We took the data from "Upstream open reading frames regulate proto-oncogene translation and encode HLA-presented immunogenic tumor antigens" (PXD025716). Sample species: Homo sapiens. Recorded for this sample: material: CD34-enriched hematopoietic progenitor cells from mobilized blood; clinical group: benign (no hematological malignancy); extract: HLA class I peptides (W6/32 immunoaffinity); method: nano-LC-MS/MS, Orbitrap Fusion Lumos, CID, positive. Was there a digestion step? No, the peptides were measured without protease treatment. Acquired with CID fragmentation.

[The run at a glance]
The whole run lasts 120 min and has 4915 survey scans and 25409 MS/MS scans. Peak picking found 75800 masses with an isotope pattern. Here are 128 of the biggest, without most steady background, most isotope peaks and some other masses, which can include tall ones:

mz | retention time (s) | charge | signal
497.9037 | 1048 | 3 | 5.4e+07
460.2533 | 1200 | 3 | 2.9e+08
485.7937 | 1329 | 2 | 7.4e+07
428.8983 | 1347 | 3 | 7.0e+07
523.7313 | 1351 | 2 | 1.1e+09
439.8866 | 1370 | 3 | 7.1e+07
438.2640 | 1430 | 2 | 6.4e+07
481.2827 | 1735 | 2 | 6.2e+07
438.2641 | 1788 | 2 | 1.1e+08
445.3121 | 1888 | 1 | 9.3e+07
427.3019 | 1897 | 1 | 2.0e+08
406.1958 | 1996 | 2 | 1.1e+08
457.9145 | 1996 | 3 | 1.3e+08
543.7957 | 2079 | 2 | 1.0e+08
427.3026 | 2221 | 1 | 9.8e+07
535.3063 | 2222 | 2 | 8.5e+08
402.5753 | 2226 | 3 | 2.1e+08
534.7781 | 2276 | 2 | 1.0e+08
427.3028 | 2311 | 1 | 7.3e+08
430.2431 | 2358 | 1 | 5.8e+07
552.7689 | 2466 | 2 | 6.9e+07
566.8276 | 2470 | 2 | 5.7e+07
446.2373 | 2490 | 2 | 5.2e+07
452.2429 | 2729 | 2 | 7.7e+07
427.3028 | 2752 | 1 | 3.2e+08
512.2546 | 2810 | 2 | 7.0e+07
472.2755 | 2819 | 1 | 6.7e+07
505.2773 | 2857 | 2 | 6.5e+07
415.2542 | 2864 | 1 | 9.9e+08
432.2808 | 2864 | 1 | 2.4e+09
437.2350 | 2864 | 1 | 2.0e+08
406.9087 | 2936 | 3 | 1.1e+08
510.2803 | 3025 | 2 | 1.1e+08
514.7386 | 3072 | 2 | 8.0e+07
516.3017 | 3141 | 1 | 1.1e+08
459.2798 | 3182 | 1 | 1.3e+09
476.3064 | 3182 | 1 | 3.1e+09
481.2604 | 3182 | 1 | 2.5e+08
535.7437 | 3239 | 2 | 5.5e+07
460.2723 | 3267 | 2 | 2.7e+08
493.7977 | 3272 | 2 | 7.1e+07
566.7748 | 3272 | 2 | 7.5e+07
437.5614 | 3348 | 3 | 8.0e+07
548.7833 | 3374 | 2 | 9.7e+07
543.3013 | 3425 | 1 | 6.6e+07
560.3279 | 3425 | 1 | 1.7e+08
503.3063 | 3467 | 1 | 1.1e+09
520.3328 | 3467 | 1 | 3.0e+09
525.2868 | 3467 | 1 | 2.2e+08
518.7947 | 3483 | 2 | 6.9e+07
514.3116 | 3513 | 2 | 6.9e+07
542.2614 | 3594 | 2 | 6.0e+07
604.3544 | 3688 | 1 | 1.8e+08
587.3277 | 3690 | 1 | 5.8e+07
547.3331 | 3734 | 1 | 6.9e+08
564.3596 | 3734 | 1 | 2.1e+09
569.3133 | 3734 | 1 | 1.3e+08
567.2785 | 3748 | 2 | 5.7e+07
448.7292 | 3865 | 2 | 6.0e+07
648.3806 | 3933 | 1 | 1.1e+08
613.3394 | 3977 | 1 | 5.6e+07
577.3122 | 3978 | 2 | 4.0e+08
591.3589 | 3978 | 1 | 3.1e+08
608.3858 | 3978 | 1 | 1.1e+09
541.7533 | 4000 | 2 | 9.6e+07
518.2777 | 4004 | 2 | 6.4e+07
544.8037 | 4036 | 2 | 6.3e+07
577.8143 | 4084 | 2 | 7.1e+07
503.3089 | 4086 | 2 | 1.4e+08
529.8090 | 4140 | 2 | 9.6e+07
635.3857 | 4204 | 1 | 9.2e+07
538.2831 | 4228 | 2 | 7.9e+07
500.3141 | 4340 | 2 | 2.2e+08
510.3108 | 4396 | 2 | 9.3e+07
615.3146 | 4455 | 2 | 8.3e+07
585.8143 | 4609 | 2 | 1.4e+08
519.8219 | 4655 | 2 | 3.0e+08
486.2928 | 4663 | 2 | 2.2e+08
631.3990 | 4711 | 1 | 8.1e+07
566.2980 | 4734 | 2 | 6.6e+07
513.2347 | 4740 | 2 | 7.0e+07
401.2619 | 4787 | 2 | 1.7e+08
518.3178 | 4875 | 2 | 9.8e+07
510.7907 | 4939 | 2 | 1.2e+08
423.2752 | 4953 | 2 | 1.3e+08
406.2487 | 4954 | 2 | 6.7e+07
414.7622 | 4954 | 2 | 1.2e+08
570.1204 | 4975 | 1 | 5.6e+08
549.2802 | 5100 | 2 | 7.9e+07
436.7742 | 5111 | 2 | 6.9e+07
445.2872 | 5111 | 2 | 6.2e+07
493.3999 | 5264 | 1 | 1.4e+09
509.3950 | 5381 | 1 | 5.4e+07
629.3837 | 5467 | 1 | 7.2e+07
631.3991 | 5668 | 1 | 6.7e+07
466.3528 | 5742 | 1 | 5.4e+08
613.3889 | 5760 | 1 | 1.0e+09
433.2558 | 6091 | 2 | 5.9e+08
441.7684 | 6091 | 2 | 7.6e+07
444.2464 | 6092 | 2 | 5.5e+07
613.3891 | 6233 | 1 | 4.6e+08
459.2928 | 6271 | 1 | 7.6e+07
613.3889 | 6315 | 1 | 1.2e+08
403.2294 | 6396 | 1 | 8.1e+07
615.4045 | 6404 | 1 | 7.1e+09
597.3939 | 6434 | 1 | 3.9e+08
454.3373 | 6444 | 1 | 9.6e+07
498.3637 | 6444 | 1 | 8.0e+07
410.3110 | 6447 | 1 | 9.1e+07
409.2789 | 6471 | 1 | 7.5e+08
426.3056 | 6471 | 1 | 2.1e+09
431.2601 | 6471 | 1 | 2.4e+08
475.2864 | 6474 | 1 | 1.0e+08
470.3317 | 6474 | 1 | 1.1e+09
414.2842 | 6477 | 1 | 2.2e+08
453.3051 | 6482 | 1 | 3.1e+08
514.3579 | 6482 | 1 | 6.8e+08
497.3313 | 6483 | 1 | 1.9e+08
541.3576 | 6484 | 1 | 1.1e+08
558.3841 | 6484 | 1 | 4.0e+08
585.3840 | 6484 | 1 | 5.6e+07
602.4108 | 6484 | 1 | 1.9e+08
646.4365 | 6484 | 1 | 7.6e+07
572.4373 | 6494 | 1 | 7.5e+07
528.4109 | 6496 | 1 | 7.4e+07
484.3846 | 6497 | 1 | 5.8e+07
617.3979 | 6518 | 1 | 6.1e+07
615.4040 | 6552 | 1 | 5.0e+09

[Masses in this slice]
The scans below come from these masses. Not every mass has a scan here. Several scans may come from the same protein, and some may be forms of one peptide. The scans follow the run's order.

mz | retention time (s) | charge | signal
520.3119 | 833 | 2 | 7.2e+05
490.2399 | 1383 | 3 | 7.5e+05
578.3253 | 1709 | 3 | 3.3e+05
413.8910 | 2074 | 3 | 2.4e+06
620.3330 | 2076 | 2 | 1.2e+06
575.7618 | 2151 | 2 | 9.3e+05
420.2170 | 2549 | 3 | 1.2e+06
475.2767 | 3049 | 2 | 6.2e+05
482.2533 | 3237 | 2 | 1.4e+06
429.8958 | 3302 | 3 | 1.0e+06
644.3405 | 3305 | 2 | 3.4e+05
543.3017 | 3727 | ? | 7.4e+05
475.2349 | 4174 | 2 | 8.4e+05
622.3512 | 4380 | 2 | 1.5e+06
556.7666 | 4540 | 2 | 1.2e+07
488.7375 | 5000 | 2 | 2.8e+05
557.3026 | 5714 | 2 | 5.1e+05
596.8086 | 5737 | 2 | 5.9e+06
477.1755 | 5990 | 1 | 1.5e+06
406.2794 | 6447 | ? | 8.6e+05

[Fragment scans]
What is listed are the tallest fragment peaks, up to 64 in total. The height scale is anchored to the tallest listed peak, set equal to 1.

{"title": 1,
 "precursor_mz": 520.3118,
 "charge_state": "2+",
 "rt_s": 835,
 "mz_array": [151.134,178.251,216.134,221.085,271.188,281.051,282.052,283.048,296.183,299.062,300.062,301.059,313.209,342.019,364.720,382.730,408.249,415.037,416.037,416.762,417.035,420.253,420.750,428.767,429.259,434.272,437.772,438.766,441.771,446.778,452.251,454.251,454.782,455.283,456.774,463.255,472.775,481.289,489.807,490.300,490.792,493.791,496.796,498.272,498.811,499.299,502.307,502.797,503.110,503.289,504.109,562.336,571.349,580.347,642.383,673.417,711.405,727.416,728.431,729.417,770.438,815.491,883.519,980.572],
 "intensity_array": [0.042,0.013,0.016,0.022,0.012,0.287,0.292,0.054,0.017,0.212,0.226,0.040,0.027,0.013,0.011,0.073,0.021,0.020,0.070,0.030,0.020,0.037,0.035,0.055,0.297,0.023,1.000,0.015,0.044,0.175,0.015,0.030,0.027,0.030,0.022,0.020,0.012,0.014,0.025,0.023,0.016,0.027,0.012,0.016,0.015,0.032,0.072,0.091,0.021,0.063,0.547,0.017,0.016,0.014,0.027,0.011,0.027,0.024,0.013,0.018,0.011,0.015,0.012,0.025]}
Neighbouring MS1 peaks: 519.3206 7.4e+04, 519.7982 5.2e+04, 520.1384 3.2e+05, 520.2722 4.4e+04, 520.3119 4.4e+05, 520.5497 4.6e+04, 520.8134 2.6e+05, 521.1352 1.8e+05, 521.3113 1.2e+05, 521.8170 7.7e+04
Labelled peaks:
  452.251 y4
  580.347 y5
  727.416 y6
  883.519 y7
  313.209 b2
  437.772 b7^2+
  562.336 y5-18
  296.183 b2-17
  571.349 b4-17
  642.383 b5-17
  728.431 b6-18
  729.417 b6-17
  364.720 b6-18^2+
  428.767 b7-18^2+
  429.259 b7-17^2+
Plausible peptides:
1) RRFKASKF	99%

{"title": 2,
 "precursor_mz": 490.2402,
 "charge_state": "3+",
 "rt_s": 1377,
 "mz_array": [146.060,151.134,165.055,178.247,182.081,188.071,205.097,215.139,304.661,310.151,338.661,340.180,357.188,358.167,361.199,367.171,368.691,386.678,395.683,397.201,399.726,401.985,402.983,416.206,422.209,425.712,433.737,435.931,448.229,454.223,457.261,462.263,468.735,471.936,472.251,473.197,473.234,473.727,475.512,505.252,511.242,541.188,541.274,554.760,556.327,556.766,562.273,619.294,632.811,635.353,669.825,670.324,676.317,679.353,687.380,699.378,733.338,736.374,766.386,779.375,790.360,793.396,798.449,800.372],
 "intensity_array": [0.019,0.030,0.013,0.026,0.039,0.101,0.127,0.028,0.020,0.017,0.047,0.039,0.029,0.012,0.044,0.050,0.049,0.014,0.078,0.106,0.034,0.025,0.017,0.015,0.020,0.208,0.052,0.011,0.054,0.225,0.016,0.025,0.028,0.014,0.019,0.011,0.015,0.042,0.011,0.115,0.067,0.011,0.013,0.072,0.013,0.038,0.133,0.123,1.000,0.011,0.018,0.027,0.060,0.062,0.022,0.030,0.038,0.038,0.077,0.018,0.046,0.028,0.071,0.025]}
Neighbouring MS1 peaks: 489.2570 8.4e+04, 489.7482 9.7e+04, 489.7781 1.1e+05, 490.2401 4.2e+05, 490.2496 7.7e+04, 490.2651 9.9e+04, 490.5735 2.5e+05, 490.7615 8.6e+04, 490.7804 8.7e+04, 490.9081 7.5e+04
Labelled peaks:
  205.097 y1
  361.199 y2
  448.229 y3
  505.252 y4
  562.273 y5
  619.294 y6
  310.151 y6^2+
  676.317 y7
  338.661 y7^2+
  733.338 y8
  367.171 y8^2+
  790.360 y9
  395.683 y9^2+
  556.766 y13^2+
  357.188 b3
  304.661 b6^2+
  679.353 b7
  340.180 b7^2+
  736.374 b8
  368.691 b8^2+
  793.396 b9
  397.201 b9^2+
  425.712 b10^2+
  454.223 b11^2+
  511.242 b13^2+
  554.760 b14^2+
  632.811 b15^2+
  358.167 y8-18^2+
  386.678 y9-18^2+
  473.727 b12-18^2+
Plausible peptides:
1) REAPGPAGGGGGGSRW	98%

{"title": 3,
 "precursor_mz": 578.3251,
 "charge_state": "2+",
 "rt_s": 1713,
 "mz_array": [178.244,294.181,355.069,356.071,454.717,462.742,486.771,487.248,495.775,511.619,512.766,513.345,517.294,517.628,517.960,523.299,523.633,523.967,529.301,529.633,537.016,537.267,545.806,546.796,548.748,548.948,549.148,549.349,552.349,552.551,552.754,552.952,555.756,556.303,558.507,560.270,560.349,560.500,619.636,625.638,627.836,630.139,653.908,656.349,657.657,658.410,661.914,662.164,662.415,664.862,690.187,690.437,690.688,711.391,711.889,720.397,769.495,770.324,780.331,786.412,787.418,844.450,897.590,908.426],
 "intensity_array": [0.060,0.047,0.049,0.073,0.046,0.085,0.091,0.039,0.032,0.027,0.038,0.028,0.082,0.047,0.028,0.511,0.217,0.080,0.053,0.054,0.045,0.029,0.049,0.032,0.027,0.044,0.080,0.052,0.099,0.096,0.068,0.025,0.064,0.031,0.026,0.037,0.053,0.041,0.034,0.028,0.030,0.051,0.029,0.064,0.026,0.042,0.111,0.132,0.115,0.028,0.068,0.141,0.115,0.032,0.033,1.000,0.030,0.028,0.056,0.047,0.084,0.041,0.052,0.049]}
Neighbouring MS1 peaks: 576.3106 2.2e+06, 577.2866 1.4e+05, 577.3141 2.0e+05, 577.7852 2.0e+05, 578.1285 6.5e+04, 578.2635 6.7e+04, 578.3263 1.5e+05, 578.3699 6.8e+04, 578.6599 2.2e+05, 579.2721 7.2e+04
Labelled peaks: none
Plausible peptides: unassigned

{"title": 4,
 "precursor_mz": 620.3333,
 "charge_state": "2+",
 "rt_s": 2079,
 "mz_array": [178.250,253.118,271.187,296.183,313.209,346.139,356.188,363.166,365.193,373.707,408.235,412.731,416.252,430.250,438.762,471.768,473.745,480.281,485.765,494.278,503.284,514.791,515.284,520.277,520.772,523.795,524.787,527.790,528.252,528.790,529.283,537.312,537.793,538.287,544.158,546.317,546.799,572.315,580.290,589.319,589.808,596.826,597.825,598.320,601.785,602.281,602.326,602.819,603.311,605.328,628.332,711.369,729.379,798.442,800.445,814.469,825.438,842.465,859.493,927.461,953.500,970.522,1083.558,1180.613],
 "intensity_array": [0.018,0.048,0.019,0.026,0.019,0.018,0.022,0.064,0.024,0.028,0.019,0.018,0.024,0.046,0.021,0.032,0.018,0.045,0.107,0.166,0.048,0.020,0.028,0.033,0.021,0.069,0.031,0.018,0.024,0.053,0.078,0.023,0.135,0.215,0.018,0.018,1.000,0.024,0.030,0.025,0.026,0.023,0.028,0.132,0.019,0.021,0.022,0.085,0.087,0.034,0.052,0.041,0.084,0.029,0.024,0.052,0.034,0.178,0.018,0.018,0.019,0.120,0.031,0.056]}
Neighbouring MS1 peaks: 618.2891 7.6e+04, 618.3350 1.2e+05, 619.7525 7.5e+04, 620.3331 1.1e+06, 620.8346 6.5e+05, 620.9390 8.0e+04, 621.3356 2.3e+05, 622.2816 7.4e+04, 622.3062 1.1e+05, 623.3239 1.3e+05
Labelled peaks:
  253.118 y2
  927.461 y8
  1083.558 y9
  313.209 b2
  373.707 b6^2+
  859.493 b7
  430.250 b7^2+
  494.278 b8^2+
  537.793 b9^2+
  363.166 y3-18
  296.183 b2-17
  628.332 b5-17
  729.379 b6-17
  365.193 b6-17^2+
  842.465 b7-17
  970.522 b8-17
  485.765 b8-17^2+
  528.790 b9-18^2+
  529.283 b9-17^2+
Plausible peptides:
1) RRFGQTIQSF	99%

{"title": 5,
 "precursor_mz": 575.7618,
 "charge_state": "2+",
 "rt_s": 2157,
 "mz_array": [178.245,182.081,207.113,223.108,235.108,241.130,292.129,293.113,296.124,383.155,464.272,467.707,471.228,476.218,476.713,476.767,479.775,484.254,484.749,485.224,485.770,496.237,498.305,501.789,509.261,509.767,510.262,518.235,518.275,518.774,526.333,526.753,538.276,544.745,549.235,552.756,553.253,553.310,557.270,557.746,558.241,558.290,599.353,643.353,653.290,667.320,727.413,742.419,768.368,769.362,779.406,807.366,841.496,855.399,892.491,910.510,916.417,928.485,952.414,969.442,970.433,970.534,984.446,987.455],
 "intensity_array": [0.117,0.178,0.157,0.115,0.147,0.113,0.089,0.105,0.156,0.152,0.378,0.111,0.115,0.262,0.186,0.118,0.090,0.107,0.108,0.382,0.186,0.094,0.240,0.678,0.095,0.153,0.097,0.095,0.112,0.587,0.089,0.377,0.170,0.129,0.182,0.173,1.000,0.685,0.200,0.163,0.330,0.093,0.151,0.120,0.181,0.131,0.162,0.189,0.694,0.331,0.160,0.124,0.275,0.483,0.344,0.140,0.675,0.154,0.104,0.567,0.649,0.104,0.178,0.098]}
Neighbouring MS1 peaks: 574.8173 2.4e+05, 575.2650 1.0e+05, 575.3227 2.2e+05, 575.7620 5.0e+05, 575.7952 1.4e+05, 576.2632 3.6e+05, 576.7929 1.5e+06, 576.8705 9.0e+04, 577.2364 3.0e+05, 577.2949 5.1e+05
Labelled peaks:
  182.081 y1
  296.124 y2
  383.155 y3
  916.417 y7
  987.455 y8
  235.108 b2
  538.276 b4
  667.320 b5
  768.368 b6
  855.399 b7
  969.442 b8
  485.224 b8^2+
  970.433 y8-17
  952.414 b8-17
  476.218 b8-18^2+
  476.713 b8-17^2+
  207.113 a2
Plausible peptides:
1) YAFRETSNY	99%

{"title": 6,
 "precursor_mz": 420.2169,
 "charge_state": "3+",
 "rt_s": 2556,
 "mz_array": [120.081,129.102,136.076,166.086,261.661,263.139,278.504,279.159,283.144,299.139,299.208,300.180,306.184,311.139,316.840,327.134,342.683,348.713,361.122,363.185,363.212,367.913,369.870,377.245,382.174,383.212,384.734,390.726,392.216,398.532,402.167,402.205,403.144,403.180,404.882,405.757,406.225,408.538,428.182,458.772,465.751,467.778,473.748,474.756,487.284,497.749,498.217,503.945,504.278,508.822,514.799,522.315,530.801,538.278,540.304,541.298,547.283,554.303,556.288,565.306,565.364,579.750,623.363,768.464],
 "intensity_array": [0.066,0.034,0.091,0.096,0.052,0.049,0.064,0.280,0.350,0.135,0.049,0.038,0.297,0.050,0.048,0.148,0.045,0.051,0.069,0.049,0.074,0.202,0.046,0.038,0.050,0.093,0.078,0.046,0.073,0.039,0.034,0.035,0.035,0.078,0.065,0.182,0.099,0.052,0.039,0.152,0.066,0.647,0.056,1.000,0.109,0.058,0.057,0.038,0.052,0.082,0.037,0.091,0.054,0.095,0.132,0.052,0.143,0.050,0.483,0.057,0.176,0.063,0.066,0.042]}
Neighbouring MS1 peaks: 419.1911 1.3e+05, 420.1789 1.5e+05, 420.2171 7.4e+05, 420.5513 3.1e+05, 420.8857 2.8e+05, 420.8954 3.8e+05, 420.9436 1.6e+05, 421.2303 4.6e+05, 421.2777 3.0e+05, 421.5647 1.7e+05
Labelled peaks:
  166.086 y1
  348.713 y5^2+
  406.225 y6^2+
  474.756 y7^2+
  316.840 y7^3+
  556.288 y8^2+
  311.139 b2
  497.749 b7^2+
  547.283 b8^2+
  465.751 y7-18^2+
  538.278 b8-18^2+
  283.144 a2
  120.081 imm(F)
  136.076 imm(Y)
Plausible peptides:
1) FYHDRFKVF	99%

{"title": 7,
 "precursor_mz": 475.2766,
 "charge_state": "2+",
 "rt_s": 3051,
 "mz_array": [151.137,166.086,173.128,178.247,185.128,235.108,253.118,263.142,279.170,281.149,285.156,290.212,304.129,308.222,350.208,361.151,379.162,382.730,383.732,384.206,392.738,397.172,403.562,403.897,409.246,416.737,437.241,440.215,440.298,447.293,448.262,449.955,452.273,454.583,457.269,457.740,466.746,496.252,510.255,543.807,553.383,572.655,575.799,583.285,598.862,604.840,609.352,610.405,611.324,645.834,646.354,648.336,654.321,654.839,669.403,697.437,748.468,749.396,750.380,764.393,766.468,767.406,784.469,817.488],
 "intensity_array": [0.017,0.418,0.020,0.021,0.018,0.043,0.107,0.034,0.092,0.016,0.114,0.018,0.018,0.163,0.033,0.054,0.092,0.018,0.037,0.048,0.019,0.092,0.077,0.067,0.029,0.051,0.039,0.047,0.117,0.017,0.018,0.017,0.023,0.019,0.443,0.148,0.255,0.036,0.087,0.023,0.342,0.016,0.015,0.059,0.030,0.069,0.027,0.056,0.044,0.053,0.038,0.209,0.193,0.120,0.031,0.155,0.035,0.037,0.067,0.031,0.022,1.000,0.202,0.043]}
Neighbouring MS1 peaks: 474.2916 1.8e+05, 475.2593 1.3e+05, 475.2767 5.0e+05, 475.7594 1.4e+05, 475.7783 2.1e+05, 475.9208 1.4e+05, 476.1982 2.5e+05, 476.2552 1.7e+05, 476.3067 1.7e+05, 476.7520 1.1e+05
Labelled peaks:
  166.086 y1
  253.118 y2
  397.172 y4
  510.255 y5
  440.298 b4
  553.383 b5
  610.405 b6
  697.437 b7
  784.469 b8
  392.738 b8^2+
  235.108 y2-18
  379.162 y4-18
  383.732 b8-18^2+
Plausible peptides:
1) GRILIGSSF	99%

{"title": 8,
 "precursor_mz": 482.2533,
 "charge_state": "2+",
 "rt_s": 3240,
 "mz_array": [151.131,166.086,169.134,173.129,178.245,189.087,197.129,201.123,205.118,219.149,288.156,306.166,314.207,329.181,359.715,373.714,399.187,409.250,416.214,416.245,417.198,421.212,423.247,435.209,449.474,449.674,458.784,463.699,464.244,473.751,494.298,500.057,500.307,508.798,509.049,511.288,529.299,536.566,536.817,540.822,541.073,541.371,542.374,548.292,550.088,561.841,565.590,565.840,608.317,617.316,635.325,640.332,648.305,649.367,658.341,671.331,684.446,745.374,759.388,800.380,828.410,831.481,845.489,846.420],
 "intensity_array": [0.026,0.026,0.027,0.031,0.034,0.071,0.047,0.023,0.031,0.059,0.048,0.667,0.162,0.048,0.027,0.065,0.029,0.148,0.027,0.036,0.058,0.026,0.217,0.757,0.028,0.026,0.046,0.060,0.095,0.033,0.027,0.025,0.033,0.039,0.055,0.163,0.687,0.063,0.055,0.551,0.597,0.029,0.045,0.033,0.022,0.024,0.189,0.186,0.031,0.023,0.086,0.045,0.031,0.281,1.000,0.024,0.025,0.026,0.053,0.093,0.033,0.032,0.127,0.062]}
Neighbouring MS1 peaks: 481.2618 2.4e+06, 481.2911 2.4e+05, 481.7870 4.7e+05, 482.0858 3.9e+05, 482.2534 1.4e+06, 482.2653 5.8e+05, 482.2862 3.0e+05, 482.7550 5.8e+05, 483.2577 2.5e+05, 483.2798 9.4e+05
Labelled peaks:
  205.118 y2
  306.166 y3
  435.209 y4
  548.292 y5
  635.325 y6
  201.123 b2
  329.181 b3
  416.214 b4
  529.299 b5
  658.341 b6
  759.388 b7
  846.420 b8
  288.156 y3-18
  417.198 y4-18
  617.316 y6-18
  745.374 y7-18
  399.187 b4-17
  511.288 b5-18
  640.332 b6-18
  828.410 b8-18
  173.129 a2
  189.087 int(TS)
Plausible peptides:
1) SLQSLETSV	99%

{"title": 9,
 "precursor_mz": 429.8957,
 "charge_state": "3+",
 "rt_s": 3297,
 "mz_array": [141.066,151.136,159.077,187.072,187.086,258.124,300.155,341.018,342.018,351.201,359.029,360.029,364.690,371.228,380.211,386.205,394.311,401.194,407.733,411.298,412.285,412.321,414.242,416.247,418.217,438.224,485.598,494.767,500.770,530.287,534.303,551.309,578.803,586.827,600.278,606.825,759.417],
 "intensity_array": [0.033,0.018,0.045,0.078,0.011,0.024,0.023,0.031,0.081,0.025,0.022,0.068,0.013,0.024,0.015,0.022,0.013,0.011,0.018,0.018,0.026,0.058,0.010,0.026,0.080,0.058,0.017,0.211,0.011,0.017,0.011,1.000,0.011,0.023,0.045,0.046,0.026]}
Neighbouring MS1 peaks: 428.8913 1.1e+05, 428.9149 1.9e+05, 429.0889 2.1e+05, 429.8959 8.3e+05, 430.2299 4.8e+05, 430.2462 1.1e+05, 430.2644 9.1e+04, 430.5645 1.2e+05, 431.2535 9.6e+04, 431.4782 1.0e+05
Labelled peaks:
  364.690 y5^2+
  438.224 y6^2+
  494.767 y7^2+
  551.309 y8^2+
  187.072 b2
  300.155 b3
  606.825 y9-18^2+
  159.077 a2
Plausible peptides:
1) GEILFFKDRY	90%

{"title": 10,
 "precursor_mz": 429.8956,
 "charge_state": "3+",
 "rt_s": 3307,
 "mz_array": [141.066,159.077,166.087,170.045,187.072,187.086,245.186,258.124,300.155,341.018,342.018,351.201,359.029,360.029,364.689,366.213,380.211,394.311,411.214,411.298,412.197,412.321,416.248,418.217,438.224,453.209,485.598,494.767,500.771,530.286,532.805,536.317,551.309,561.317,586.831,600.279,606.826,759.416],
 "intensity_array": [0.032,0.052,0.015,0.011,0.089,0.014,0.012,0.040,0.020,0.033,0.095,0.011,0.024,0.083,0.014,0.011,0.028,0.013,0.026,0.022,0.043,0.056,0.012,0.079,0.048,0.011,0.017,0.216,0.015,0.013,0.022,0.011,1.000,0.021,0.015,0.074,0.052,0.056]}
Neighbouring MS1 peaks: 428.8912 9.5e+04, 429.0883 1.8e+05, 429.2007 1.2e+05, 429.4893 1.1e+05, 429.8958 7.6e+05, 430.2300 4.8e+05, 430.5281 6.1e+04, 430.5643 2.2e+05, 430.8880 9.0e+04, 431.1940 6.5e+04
Same precursor as scan 9 and at about the same time. Recurring here: scan 9's b2, b3, y5^2+, y6^2+, y7^2+ and y8^2+.
Labelled peaks:
  453.209 y3
  364.689 y5^2+
  438.224 y6^2+
  494.767 y7^2+
  551.309 y8^2+
  187.072 b2
  300.155 b3
  606.826 y9-18^2+
  159.077 a2
Plausible peptides:
1) GEILFFKDRY	98%

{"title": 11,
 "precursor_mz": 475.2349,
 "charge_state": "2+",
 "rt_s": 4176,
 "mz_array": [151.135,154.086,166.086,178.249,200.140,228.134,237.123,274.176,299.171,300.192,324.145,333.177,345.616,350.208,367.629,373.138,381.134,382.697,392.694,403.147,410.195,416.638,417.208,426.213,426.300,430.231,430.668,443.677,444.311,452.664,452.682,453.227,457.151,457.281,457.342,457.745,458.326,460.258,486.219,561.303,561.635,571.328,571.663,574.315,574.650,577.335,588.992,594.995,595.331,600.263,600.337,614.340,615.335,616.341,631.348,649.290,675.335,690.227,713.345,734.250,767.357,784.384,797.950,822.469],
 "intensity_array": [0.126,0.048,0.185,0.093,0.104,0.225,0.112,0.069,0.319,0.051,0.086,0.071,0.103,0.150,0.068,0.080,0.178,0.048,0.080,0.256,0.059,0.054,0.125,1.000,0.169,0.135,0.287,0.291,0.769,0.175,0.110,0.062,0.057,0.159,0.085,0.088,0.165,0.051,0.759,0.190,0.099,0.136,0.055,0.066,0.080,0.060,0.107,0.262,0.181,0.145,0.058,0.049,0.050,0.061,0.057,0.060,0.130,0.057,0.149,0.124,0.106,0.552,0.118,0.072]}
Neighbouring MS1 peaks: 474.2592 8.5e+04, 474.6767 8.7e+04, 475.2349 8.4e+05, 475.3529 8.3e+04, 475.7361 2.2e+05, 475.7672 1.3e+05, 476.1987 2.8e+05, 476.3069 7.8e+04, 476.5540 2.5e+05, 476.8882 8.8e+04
Labelled peaks:
  166.086 y1
  237.123 y2
  350.208 y3
  577.335 y5
  373.138 b4
  486.219 b5
  600.263 b6
  713.345 b7
  784.384 b8
  675.335 y6-17
  767.357 b8-17
  299.171 int(NIA)
Plausible peptides:
1) GEADINIAF	99%

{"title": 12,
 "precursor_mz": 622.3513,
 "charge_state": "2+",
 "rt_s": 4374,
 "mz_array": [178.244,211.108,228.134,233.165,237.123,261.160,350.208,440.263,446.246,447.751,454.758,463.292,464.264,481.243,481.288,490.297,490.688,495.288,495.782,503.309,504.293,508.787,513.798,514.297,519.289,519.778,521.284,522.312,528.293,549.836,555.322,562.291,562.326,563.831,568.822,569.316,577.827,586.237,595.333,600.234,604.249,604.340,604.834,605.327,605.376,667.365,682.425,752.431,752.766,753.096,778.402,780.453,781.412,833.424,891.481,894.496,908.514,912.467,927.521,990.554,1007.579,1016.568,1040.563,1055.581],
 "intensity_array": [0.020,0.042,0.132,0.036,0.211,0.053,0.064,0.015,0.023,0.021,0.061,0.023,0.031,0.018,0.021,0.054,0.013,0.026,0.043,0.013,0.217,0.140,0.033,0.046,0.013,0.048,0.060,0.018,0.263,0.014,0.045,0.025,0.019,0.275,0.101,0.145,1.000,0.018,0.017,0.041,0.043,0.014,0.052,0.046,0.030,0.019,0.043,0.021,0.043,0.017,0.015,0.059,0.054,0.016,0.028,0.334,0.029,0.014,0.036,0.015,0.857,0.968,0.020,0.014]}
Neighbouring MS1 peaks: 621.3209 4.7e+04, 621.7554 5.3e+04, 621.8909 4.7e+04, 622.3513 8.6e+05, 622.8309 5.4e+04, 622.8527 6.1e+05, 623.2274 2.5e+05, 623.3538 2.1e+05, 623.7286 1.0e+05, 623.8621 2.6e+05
Labelled peaks:
  237.123 y2
  350.208 y3
  463.292 y4
  1016.568 y8
  508.787 y8^2+
  228.134 b2
  481.288 b4
  595.333 b5
  781.412 b6
  894.496 b7
  447.751 b7^2+
  1007.579 b8
  504.293 b8^2+
  577.827 b9^2+
  211.108 b2-17
  464.264 b4-17
  990.554 b8-17
  495.288 b8-18^2+
  495.782 b8-17^2+
  568.822 b9-18^2+
  569.316 b9-17^2+
  233.165 int(LF-28)
  261.160 int(LF)
  667.365 int(PRNWL)
  780.453 int(PRNWLL)
Plausible peptides:
1) VQPRNWLLFA	99%

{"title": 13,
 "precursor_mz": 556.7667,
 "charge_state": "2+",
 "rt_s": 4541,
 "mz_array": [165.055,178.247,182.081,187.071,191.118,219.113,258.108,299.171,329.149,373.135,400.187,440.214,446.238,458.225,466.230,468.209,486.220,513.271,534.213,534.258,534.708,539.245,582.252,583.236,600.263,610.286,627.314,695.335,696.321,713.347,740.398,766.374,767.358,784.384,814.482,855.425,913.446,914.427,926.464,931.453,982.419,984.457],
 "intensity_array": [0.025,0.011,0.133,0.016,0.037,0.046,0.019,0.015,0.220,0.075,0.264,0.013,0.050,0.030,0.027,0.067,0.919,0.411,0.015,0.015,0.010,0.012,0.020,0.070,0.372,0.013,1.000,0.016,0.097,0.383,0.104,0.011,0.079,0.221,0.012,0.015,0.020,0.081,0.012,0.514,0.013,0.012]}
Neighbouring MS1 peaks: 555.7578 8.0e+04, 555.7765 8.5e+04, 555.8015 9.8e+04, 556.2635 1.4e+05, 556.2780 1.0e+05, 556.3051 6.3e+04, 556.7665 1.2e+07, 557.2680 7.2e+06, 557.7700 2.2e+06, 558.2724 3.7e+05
Against scan 11, the neutral mass is about 163.06 Da heavier. Recurring here: scan 11's b4, b5, b6, b7 and b8. Shifted by that mass: that scan's y1 to 329.149 (y2 here), y2 to 400.187 (y3 here), y3 to 513.271 (y4 here), y5 to 740.398 (y6 here).
Labelled peaks:
  182.081 y1
  329.149 y2
  400.187 y3
  513.271 y4
  627.314 y5
  740.398 y6
  855.425 y7
  926.464 y8
  187.071 b2
  258.108 b3
  373.135 b4
  486.220 b5
  600.263 b6
  713.347 b7
  784.384 b8
  931.453 b9
  610.286 y5-17
  468.209 b5-18
  582.252 b6-18
  583.236 b6-17
  695.335 b7-18
  696.321 b7-17
  766.374 b8-18
  767.358 b8-17
  913.446 b9-18
  914.427 b9-17
  458.225 a5
  191.118 int(AF-28)
  219.113 int(AF)
  299.171 int(NIA)
  446.238 int(NIAF)
Plausible peptides:
1) GEADINIAFY	99%

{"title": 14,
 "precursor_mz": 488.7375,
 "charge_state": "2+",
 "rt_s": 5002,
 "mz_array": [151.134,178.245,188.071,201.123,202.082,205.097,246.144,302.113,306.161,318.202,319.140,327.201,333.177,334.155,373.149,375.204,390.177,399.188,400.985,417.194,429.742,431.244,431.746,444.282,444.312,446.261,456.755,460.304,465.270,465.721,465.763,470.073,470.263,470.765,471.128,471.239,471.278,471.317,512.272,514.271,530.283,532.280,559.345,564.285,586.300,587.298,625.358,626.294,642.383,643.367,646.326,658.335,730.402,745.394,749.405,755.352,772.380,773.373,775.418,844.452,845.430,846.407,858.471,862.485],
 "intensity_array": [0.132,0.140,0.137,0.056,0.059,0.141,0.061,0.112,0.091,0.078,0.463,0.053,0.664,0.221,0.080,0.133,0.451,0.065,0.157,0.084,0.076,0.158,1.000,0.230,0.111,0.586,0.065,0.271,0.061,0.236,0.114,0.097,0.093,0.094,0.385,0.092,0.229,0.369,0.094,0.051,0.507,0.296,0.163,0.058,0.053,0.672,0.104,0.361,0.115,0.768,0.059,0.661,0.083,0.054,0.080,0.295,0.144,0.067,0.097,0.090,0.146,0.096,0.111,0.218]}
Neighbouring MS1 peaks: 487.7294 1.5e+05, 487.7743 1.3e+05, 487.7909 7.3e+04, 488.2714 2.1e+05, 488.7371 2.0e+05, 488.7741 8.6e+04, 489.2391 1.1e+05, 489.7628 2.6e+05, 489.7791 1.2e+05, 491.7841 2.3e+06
Labelled peaks:
  205.097 y1
  319.140 y2
  390.177 y3
  586.300 y5
  334.155 b2
  587.298 b5
  658.335 b6
  772.380 b7
  302.113 y2-17
  373.149 y3-17
  626.294 y6-17
  755.352 b7-17
  306.161 a2
Plausible peptides:
1) FWGPVANW	99%
Probably co-isolated: SLSEILSNI/2 at m/z 488.27, with b2 201.123, y2 246.144, y3 333.177, y4 446.261, b5 530.283, y5 559.345, b6 643.367, b7 730.402, y7 775.418

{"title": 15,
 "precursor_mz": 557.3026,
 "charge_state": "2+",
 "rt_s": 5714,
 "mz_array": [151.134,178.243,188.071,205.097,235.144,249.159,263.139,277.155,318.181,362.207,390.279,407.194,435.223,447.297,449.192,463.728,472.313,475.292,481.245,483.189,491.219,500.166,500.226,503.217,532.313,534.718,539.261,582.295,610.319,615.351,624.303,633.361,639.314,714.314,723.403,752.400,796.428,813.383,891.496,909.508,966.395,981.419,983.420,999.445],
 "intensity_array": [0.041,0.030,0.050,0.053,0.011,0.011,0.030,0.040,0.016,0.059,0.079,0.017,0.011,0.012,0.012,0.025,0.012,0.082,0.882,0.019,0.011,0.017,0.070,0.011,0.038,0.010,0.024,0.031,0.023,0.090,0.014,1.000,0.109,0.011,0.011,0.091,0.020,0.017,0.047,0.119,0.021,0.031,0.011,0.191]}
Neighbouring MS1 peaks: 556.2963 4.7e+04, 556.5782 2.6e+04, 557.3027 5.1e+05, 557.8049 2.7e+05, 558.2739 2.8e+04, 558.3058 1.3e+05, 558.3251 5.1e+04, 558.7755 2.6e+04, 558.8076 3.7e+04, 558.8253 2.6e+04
Labelled peaks:
  205.097 y1
  318.181 y2
  481.245 y3
  582.295 y4
  639.314 y5
  752.400 y6
  263.139 b2
  362.207 b3
  475.292 b4
  532.313 b5
  633.361 b6
  796.428 b7
  909.508 b8
  615.351 b6-18
  891.496 b8-18
  235.144 a2
  447.297 a4
  249.159 int(YL-28)
  277.155 int(YL)
  435.223 int(LGTY)
Plausible peptides:
1) VYVLGTYLW	99%

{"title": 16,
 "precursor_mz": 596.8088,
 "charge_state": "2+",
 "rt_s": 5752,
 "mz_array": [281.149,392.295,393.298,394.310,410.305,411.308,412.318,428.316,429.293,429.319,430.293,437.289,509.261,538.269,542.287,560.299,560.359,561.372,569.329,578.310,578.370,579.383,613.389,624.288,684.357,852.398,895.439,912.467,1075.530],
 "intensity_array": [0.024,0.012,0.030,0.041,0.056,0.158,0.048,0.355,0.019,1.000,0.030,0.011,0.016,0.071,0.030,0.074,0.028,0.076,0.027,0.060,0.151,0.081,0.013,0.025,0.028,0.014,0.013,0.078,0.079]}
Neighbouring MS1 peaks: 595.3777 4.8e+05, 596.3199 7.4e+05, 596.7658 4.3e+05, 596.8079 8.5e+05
Labelled peaks:
  281.149 y2
  509.261 y4
  624.288 y5
  852.398 y7
  569.329 b5
  684.357 b6
  912.467 b8
  1075.530 b9
  895.439 b8-17
Plausible peptides:
1) NLIDLDDLYV	90%

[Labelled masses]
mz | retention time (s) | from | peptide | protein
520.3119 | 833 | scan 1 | RRFKASKF | PYGL
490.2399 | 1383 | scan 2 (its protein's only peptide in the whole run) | REAPGPAGGGGGGSRW | TRIR (rests on one peptide)
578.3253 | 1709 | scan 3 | unlabelled | -
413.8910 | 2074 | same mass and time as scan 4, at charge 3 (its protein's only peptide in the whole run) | RRFGQTIQSF | NET1 (rests on one peptide)
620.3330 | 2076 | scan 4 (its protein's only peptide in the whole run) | RRFGQTIQSF | NET1 (rests on one peptide)
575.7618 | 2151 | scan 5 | YAFRETSNY | MMP8
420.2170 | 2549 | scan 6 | FYHDRFKVF | PYGL
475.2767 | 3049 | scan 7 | GRILIGSSF | PADI2 (or a close relative)
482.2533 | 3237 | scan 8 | SLQSLETSV | ATP2B4
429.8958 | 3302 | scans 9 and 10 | GEILFFKDRY | MMP8
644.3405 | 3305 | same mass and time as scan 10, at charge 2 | GEILFFKDRY | MMP8
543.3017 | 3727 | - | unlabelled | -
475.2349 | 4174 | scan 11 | GEADINIAF | MMP8
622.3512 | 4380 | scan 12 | VQPRNWLLFA | MPC1
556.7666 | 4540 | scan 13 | GEADINIAFY | MMP8
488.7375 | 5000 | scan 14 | FWGPVANW | MPC1
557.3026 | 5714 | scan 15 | VYVLGTYLW | PADI2
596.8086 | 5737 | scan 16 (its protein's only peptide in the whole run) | NLIDLDDLYV | THOC2 (rests on one peptide)
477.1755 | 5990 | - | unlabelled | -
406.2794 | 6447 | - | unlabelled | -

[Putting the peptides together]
- Scans 1 and 6: 2 peptides of Glycogen phosphorylase, liver form (PYGL, P06737). These scans cover residues 310-317 and 767-775 of its 847 residues.
- Scans 5, 9, 10, 11 and 13: 4 peptides of Neutrophil collagenase (MMP8, P22894). These scans cover residues 154-163, 239-247 and 293-302 of its 467 residues.
- Scans 7 and 15: 2 peptides of Protein-arginine deiminase type-2 (PADI2, Q9Y2J8). These scans cover residues 18-26 and 427-435 of its 665 residues. 1 of the peptides could also come from a close relative.
- Scans 12 and 14: 2 peptides of Mitochondrial pyruvate carrier 1 (MPC1, Q9Y5U8). These scans cover residues 27-34 and 73-82 of its 109 residues.